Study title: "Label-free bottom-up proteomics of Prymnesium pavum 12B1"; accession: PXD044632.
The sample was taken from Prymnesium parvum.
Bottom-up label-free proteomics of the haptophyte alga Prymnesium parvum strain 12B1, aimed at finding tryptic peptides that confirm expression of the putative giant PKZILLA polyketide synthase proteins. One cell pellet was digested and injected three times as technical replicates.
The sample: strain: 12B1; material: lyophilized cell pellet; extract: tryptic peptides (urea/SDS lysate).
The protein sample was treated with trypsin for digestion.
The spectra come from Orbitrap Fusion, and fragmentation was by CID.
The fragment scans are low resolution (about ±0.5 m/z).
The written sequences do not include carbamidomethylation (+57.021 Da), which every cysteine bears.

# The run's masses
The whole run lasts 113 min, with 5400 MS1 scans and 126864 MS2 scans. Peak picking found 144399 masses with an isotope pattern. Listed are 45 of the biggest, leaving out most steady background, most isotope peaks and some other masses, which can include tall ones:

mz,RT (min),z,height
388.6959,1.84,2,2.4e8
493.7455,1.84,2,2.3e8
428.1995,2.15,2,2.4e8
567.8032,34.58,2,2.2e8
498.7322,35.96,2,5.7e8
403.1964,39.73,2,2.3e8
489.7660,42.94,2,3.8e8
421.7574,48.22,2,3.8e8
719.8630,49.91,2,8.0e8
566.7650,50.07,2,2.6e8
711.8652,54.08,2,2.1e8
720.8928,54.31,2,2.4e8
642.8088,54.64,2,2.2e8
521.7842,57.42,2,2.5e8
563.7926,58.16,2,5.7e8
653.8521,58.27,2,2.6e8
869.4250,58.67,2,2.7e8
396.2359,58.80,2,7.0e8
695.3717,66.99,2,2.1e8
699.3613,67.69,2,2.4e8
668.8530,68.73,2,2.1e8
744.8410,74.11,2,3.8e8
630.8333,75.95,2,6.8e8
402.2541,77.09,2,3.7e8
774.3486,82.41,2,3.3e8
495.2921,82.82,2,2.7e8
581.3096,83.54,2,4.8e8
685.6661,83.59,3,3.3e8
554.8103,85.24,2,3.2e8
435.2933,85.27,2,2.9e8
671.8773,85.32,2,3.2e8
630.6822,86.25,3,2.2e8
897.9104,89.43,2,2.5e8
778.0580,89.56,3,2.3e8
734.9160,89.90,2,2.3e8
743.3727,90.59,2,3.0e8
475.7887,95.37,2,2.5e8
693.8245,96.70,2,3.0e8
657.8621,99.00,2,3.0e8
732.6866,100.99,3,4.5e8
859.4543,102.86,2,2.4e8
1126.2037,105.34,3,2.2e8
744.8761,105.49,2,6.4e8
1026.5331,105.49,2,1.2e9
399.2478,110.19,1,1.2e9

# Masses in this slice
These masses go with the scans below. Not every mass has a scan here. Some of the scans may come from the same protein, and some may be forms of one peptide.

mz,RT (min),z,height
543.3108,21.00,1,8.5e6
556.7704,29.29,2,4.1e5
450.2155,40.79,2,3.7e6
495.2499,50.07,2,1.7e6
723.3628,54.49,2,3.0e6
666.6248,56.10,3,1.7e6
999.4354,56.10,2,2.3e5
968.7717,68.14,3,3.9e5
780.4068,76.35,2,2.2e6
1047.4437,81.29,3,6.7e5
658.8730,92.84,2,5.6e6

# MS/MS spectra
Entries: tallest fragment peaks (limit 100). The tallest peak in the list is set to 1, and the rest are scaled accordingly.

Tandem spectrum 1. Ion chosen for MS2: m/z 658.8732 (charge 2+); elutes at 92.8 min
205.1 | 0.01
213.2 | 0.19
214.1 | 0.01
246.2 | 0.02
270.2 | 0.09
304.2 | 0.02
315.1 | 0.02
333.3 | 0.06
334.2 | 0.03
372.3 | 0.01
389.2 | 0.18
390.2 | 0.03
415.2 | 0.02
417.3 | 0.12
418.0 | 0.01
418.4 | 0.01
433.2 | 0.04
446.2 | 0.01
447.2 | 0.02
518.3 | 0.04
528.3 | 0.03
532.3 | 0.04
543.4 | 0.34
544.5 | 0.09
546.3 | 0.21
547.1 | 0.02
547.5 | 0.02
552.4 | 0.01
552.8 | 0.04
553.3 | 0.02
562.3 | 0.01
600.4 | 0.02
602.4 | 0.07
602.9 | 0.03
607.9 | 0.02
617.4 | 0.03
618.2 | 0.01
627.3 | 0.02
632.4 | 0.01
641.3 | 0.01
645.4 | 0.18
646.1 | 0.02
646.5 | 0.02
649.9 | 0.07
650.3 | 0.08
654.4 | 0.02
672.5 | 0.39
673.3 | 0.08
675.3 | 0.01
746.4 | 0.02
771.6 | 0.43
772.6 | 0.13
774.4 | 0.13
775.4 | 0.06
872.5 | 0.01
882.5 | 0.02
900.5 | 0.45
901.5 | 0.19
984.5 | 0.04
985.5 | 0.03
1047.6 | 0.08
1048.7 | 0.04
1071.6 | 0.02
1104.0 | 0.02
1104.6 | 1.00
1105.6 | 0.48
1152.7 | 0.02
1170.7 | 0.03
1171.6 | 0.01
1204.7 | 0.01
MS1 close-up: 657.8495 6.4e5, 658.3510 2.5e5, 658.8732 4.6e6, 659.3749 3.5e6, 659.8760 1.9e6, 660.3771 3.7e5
Leading candidate: IVGFEVEPLSVK
ID confidence: high, 99%
Close rivals: n/a
From: Transmembrane 9 superfamily member (AB1Y20_018718, A0AB34JSY5)
Ion assignments:
m/z 213.2: b2
m/z 246.2: y2
m/z 270.2: b3
m/z 315.1: y3-H2O
m/z 333.3: y3
m/z 389.2: a4
m/z 417.3: b4
m/z 518.3: a5
m/z 528.3: b5-H2O
m/z 543.4: y5
m/z 544.5: y5 13C
m/z 546.3: b5
m/z 547.1: b5 13C
m/z 552.8: y10++
m/z 602.4: y11++
m/z 617.4: a6
m/z 645.4: b6
m/z 649.9: precursor-H2O++
m/z 654.4: y6-H2O
m/z 672.5: y6
m/z 673.3: y6 13C
m/z 771.6: y7
m/z 772.6: y7 13C
m/z 774.4: b7
m/z 775.4: b7 13C
m/z 882.5: y8-H2O
m/z 900.5: y8
m/z 901.5: y8 13C
m/z 984.5: b9
m/z 985.5: b9 13C
m/z 1047.6: y9
m/z 1048.7: y9 13C
m/z 1071.6: b10
m/z 1104.6: y10
m/z 1105.6: y10 13C
m/z 1152.7: b11-H2O
m/z 1170.7: b11
m/z 1171.6: b11 13C

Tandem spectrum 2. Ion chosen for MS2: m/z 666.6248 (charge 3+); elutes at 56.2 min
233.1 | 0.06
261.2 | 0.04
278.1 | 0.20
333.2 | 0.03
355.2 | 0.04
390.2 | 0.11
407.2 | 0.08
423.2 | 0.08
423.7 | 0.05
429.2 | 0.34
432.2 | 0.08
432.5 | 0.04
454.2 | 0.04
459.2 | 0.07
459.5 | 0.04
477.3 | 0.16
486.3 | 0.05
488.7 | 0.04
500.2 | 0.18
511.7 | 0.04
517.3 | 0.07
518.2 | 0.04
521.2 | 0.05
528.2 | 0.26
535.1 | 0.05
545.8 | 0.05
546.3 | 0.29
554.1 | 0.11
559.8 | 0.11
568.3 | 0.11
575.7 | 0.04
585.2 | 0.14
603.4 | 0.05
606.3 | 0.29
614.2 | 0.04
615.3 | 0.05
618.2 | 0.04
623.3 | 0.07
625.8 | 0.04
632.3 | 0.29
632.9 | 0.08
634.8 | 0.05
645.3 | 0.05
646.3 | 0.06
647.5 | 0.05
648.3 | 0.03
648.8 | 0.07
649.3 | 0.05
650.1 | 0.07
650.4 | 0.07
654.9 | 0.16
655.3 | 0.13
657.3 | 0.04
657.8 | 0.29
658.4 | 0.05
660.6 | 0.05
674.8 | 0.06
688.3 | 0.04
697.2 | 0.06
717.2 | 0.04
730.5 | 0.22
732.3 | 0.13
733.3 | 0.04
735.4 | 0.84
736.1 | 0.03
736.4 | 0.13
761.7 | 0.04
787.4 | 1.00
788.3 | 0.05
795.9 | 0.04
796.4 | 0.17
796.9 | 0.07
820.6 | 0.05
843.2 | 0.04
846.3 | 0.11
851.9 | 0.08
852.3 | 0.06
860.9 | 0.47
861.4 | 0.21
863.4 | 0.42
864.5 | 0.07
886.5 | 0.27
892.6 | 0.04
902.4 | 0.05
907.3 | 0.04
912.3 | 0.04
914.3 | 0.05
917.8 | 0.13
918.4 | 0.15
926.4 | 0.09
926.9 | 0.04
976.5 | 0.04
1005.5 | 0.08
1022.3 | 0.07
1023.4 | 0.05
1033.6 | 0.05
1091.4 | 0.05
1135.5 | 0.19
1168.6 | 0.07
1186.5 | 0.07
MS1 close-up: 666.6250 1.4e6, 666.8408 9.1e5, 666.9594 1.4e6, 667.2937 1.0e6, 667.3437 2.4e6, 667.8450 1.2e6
Leading candidate: YNEQDKEDLQEESGWK
ID confidence: high, 99%
Close rivals: n/a
From: Transmembrane 9 superfamily member (AB1Y20_018718, A0AB34JSY5)
Ion assignments:
m/z 278.1: b2
m/z 333.2: y2
m/z 390.2: y3 or b3-NH3
m/z 407.2: b3
m/z 477.3: y4
m/z 511.7: b8++
m/z 535.1: b4
m/z 546.3: y9++
m/z 568.3: b9++
m/z 606.3: y5
m/z 632.3: b5-H2O or b10++
m/z 732.3: y12++
m/z 735.4: y6
m/z 787.4: y13-H2O++
m/z 846.3: y7-NH3
m/z 860.9: y14++
m/z 863.4: y7
m/z 864.5: y7 13C
m/z 907.3: b7
m/z 918.4: y15++
m/z 926.4: b15++
m/z 976.5: y8
m/z 1022.3: b8
m/z 1023.4: b8 13C
m/z 1091.4: y9
m/z 1135.5: b9

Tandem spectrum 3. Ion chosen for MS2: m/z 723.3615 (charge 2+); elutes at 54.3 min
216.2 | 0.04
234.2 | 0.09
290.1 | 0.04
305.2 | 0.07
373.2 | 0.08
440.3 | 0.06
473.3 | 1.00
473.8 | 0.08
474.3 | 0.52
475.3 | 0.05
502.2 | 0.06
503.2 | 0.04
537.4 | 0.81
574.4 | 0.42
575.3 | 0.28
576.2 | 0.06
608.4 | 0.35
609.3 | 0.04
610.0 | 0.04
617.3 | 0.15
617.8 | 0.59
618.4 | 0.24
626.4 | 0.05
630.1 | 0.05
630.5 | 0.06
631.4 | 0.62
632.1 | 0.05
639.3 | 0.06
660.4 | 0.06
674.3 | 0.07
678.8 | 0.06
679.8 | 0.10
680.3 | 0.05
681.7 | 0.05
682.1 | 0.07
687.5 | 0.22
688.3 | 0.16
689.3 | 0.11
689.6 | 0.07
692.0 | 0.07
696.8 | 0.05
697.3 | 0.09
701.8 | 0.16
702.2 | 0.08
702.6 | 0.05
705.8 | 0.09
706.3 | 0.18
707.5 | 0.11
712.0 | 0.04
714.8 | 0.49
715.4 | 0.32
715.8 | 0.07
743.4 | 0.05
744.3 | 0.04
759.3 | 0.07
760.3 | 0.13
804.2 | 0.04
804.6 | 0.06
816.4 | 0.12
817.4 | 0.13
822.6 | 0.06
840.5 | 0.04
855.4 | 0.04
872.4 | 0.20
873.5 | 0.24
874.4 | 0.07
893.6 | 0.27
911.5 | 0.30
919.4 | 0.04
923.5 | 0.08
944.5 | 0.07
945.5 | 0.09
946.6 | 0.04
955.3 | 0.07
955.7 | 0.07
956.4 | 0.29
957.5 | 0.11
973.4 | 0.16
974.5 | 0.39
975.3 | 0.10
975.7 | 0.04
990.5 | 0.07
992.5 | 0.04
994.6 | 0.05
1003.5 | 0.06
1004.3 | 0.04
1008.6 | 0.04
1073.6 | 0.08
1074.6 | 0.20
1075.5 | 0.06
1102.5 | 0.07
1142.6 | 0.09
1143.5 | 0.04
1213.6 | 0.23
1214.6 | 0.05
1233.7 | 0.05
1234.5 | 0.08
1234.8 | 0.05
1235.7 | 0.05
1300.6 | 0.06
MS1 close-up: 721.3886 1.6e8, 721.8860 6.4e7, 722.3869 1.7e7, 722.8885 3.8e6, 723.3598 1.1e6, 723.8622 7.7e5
Leading candidate: VLCEQELTPAASK
ID confidence: high, 99%
Close rivals: n/a
From: Transmembrane 9 superfamily member (AB1Y20_018718, A0AB34JSY5)
Ion assignments:
m/z 216.2: y2-H2O
m/z 234.2: y2
m/z 305.2: y3
m/z 373.2: b3
m/z 473.3: y5
m/z 502.2: b4
m/z 537.4: y10++
m/z 574.4: y6
m/z 608.4: y11-H2O++
m/z 617.3: y11++
m/z 687.5: y7
m/z 714.8: precursor-H2O++
m/z 759.3: b6
m/z 816.4: y8
m/z 855.4: b7-NH3
m/z 872.4: b7
m/z 944.5: y9
m/z 945.5: a8
m/z 956.4: b8-NH3
m/z 957.5: b8-NH3 13C
m/z 973.4: b8
m/z 1073.6: y10
m/z 1233.7: y11

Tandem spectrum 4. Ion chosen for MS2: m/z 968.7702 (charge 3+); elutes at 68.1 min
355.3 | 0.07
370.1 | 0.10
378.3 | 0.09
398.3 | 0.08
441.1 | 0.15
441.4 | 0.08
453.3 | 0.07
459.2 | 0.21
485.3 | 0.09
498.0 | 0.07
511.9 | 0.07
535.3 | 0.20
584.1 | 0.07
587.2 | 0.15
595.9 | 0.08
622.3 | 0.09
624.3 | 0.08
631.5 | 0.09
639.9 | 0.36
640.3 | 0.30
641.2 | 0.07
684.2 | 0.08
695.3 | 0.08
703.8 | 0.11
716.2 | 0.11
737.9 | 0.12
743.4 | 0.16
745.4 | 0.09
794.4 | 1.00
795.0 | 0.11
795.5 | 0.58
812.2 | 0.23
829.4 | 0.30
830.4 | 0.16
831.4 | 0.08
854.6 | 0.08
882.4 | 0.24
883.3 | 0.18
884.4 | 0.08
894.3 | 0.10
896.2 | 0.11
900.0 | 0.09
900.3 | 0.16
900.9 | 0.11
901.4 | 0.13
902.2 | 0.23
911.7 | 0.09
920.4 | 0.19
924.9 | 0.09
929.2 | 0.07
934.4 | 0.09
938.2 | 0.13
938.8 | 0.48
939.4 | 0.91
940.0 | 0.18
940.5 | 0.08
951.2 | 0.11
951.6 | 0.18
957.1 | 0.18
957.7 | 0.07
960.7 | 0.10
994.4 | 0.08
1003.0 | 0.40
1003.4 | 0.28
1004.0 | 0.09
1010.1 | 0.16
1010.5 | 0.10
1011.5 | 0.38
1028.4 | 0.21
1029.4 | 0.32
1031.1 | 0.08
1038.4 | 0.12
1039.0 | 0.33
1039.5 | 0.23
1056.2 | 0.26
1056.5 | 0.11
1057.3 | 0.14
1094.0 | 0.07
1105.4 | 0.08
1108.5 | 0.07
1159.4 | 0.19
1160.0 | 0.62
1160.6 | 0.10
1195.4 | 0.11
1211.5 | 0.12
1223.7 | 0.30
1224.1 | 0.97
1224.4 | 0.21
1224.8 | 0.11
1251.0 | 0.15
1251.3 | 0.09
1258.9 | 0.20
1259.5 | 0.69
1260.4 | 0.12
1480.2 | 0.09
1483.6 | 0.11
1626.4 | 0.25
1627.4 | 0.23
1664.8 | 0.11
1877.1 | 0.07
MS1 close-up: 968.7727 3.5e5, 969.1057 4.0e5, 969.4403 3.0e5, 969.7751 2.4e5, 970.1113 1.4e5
Leading candidate: DGSQAGANQAGAPDEEQPSSNVPLWHNK
ID confidence: high, 99%
Close rivals: n/a
From: PPM-type phosphatase domain-containing protein (AB1Y20_015142, A0AB34JXN6)
Ion assignments:
m/z 370.1: b4-H2O
m/z 398.3: y3
m/z 441.1: b5-H2O
m/z 459.2: b5
m/z 498.0: b6-H2O
m/z 584.1: y4
m/z 587.2: b7
m/z 639.9: y11++
m/z 684.2: b8-NH3
m/z 703.8: y12++
m/z 794.4: y6
m/z 812.2: b9-NH3
m/z 829.4: b9
m/z 830.4: b9 13C
m/z 900.3: b10
m/z 911.7: y26+++
m/z 938.8: y16++
m/z 1003.0: y18++
m/z 1028.4: b12
m/z 1029.4: y19-H2O++
m/z 1039.0: y19++
m/z 1056.2: b22++
m/z 1108.5: b13-NH3
m/z 1160.0: y21++
m/z 1195.4: y22++
m/z 1223.7: y23++
m/z 1259.5: y24++
m/z 1664.8: y14
m/z 1877.1: y16

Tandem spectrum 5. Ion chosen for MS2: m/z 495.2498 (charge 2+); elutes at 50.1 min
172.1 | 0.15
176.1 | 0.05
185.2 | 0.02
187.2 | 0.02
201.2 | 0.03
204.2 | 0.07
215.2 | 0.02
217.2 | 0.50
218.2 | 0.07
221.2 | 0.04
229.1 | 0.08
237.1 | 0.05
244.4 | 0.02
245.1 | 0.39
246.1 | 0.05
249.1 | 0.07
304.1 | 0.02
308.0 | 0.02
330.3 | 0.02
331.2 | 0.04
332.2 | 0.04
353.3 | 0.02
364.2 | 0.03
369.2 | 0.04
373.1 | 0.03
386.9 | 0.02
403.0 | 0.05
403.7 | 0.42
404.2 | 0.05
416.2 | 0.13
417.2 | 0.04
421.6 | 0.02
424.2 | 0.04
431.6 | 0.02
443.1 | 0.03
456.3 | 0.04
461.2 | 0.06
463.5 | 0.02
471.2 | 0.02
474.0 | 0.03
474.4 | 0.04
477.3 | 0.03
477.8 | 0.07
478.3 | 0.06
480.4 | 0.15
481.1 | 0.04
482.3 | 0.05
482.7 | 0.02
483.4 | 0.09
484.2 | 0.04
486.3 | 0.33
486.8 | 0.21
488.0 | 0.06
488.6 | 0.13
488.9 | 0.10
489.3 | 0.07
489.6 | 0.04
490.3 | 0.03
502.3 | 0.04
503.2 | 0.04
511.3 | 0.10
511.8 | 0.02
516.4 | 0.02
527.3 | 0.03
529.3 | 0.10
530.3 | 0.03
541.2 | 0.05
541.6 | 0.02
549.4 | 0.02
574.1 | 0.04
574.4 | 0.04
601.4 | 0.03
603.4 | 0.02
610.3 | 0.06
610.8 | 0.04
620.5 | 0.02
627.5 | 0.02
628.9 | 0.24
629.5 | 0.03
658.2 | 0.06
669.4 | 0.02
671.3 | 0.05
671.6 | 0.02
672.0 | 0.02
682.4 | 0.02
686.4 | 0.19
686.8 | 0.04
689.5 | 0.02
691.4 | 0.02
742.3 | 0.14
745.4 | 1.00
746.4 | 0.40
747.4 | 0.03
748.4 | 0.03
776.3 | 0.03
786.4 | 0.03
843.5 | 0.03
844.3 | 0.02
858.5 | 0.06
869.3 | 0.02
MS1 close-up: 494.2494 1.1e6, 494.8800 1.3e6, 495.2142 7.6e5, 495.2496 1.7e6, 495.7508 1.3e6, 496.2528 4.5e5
Leading candidate: MISELPDGK
ID confidence: high, 99%
Close rivals: n/a
From: a variant or close relative of Transmembrane 9 superfamily member (AB1Y20_018718, A0AB34JSY5)
Ion assignments:
m/z 204.2: y2
m/z 217.2: a2
m/z 245.1: b2
m/z 416.2: y4
m/z 417.2: y4 13C
m/z 461.2: b4
m/z 486.3: precursor-H2O++
m/z 511.3: y5-H2O
m/z 529.3: y5
m/z 530.3: y5 13C
m/z 574.4: b5
m/z 671.3: b6
m/z 745.4: y7
m/z 746.4: y7 13C
m/z 786.4: b7
m/z 843.5: b8
m/z 844.3: b8 13C
m/z 858.5: y8

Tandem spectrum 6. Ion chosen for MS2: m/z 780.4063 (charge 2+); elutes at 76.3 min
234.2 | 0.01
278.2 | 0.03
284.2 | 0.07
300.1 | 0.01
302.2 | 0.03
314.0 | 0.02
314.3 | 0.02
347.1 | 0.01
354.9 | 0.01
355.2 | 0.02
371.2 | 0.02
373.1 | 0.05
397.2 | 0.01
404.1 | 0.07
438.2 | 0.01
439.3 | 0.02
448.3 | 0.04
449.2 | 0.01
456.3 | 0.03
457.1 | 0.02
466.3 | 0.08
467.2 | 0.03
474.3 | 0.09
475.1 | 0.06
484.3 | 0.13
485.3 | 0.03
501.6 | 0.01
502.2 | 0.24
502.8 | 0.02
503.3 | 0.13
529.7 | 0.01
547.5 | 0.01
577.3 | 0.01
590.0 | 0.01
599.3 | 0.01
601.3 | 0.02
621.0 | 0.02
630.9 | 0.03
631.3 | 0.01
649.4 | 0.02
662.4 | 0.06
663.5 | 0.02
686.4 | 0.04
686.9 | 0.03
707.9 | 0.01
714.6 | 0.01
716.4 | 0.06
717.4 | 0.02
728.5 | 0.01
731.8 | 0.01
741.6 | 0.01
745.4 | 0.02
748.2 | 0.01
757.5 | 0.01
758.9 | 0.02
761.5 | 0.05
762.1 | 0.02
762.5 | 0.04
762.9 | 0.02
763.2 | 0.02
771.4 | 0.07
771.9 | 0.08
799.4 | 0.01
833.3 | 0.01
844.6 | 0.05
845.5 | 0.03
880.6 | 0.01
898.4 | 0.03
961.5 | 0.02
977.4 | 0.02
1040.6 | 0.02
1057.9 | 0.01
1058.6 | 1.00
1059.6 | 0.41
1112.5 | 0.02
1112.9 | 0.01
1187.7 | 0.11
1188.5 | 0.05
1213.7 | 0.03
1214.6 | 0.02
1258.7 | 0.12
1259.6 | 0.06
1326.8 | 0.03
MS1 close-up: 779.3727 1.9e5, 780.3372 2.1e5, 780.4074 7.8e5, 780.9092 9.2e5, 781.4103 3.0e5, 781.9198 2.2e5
Leading candidate: STIAEPEAVDVTLSK
ID confidence: high, 99%
Close rivals: n/a
From: PPM-type phosphatase domain-containing protein (AB1Y20_015142, A0AB34JXN6)
Ion assignments:
m/z 284.2: b3-H2O
m/z 302.2: b3
m/z 373.1: b4
m/z 448.3: y4
m/z 449.2: y4 13C
m/z 474.3: a5
m/z 484.3: b5-H2O
m/z 502.2: b5
m/z 662.4: y6
m/z 663.5: y6 13C
m/z 686.4: y13++
m/z 761.5: y7
m/z 898.4: b9
m/z 1058.6: y10
m/z 1059.6: y10 13C
m/z 1187.7: y11
m/z 1188.5: y11 13C
m/z 1213.7: b12
m/z 1214.6: b12 13C
m/z 1258.7: y12
m/z 1259.6: y12 13C
m/z 1326.8: b13

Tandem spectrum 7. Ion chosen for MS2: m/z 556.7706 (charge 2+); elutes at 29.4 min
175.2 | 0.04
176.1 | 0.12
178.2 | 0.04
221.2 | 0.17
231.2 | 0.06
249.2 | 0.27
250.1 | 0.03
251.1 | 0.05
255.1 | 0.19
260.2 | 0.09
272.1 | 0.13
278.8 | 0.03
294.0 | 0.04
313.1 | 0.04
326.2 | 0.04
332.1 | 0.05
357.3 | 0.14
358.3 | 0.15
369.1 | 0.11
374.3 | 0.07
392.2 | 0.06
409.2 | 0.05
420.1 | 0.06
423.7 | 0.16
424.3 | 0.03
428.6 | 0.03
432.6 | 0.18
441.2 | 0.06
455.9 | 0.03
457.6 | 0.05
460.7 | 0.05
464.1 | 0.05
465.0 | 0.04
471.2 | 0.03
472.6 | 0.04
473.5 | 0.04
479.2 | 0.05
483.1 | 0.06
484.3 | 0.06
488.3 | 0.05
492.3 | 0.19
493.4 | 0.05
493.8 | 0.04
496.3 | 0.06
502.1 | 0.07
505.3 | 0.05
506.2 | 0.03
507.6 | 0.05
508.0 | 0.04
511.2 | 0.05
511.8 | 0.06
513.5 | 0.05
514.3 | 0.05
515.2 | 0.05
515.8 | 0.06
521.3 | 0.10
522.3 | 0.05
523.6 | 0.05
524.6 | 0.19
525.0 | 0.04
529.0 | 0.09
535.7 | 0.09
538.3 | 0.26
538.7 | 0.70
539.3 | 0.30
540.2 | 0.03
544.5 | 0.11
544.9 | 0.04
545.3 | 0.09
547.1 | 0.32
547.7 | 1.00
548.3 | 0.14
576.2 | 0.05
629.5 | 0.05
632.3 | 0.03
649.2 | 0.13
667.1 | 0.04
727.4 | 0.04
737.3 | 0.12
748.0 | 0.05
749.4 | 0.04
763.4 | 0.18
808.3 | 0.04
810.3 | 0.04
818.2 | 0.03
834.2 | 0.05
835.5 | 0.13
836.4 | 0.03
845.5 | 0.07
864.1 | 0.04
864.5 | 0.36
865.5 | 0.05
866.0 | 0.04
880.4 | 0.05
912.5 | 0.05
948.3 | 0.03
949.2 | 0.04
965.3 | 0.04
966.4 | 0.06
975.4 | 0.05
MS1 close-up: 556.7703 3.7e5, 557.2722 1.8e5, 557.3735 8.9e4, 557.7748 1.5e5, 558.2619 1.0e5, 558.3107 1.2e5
Leading candidate: FTTNM[Oxidation]QNLK
ID confidence: high, 99%
Close rivals: n/a
From: Transmembrane 9 superfamily member (AB1Y20_018718, A0AB34JSY5)
Ion assignments:
m/z 221.2: a2
m/z 231.2: b2-H2O
m/z 249.2: b2
m/z 260.2: y2
m/z 332.1: b3-H2O
m/z 357.3: y3-NH3
m/z 374.3: y3
m/z 432.6: y7++
m/z 464.1: b4
m/z 547.7: precursor-H2O++
m/z 632.3: y5-NH3
m/z 649.2: y5
m/z 763.4: y6
m/z 835.5: b7-H2O
m/z 864.5: y7
m/z 865.5: y7 13C
m/z 966.4: b8

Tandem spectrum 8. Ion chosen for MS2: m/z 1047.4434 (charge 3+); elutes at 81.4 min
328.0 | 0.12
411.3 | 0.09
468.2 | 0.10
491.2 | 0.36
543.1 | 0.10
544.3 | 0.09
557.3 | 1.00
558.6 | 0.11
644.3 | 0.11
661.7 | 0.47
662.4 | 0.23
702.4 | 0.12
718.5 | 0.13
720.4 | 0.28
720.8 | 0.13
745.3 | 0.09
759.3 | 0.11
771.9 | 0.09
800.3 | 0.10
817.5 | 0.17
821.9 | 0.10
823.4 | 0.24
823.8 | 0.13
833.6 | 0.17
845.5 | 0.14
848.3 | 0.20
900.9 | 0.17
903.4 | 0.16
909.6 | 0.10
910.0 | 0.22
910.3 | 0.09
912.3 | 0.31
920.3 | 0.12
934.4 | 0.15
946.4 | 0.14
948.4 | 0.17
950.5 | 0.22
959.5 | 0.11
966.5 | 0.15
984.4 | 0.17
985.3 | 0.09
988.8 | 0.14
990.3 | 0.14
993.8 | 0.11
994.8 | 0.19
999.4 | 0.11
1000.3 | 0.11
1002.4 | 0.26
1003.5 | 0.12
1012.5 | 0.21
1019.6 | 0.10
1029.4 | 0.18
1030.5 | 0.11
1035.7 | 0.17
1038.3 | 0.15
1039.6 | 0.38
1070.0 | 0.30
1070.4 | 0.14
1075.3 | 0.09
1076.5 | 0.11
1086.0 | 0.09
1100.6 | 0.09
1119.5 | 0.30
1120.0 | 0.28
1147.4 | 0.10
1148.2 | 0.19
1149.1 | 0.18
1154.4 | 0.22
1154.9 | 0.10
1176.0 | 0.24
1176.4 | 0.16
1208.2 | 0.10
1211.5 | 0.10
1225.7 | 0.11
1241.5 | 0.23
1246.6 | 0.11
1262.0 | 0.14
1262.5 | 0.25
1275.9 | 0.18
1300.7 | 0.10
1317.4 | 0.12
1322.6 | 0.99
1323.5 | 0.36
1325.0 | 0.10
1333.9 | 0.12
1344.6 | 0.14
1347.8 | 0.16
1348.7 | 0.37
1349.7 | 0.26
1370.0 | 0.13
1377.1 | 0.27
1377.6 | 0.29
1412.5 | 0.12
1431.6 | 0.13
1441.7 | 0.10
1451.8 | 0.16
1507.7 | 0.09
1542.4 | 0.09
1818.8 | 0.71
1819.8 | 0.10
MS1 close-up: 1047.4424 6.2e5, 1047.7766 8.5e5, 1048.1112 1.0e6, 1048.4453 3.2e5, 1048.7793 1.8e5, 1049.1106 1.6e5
Leading candidate: GTTQSDEALVDEAKDEEPADSEEDDFAAR
ID confidence: high, 99%
Close rivals: n/a
From: PPM-type phosphatase domain-containing protein (AB1Y20_015142, A0AB34JXN6)
Ion assignments:
m/z 661.7: y12++
m/z 823.4: y7
m/z 845.5: b16++
m/z 848.3: y15++
m/z 903.4: b9
m/z 910.0: b17++
m/z 912.3: y16++
m/z 948.4: y17++
m/z 984.4: b10-H2O
m/z 985.3: b10-H2O 13C
m/z 993.8: b19++
m/z 1002.4: b10
m/z 1003.5: b10 13C
m/z 1012.5: y18++
m/z 1039.6: y9
m/z 1070.0: y19++
m/z 1100.6: b11-NH3
m/z 1119.5: y20++
m/z 1154.4: y10
m/z 1176.0: y21++
m/z 1211.5: y22++
m/z 1246.6: b12
m/z 1317.4: b13
m/z 1322.6: y12
m/z 1323.5: y12 13C
m/z 1333.9: y24++
m/z 1377.1: y25++
m/z 1412.5: b26++
m/z 1451.8: y13
m/z 1542.4: y28++
m/z 1818.8: b17
m/z 1819.8: b17 13C

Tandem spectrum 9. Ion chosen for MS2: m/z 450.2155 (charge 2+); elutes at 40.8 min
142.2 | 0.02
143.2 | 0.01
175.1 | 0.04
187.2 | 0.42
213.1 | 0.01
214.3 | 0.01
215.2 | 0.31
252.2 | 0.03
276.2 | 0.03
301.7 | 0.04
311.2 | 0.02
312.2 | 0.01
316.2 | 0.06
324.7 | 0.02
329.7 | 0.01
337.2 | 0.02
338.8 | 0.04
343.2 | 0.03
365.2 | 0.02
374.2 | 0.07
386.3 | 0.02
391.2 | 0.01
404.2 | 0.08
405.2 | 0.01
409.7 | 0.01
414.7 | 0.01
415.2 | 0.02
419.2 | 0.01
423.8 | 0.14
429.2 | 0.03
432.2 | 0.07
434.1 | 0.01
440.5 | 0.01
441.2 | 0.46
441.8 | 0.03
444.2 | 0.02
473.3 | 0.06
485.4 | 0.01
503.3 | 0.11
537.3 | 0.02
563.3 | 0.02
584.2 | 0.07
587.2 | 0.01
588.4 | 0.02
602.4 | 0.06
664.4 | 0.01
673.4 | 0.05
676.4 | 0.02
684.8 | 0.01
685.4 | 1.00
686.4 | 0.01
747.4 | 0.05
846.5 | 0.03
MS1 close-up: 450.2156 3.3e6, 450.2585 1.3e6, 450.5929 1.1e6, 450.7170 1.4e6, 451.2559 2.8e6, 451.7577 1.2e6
Leading candidate: no confident match

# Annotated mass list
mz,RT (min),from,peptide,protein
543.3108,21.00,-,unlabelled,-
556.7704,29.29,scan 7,FTTNM[Oxidation]QNLK,Transmembrane 9 superfamily member (A0AB34JSY5)
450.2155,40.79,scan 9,unlabelled,-
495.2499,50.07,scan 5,MISELPDGK,a variant or close relative of Transmembrane 9 superfamily member (A0AB34JSY5)
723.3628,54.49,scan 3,VLCEQELTPAASK,Transmembrane 9 superfamily member (A0AB34JSY5)
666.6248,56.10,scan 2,YNEQDKEDLQEESGWK,Transmembrane 9 superfamily member (A0AB34JSY5)
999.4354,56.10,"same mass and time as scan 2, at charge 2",YNEQDKEDLQEESGWK,Transmembrane 9 superfamily member (A0AB34JSY5)
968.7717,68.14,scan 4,DGSQAGANQAGAPDEEQPSSNVPLWHNK,PPM-type phosphatase domain-containing protein (A0AB34JXN6)
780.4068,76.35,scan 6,STIAEPEAVDVTLSK,PPM-type phosphatase domain-containing protein (A0AB34JXN6)
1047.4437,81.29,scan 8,GTTQSDEALVDEAKDEEPADSEEDDFAAR,PPM-type phosphatase domain-containing protein (A0AB34JXN6)
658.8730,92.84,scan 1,IVGFEVEPLSVK,Transmembrane 9 superfamily member (A0AB34JSY5)

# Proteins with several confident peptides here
- Scans 1, 2, 3, 5 and 7: 5 peptides of Transmembrane 9 superfamily member (AB1Y20_018718, A0AB34JSY5) or of its close relatives.
- Scans 4, 6 and 8: 3 peptides of PPM-type phosphatase domain-containing protein (AB1Y20_015142, A0AB34JXN6). These scans cover residues 8-50 and 440-468 of its 495 residues.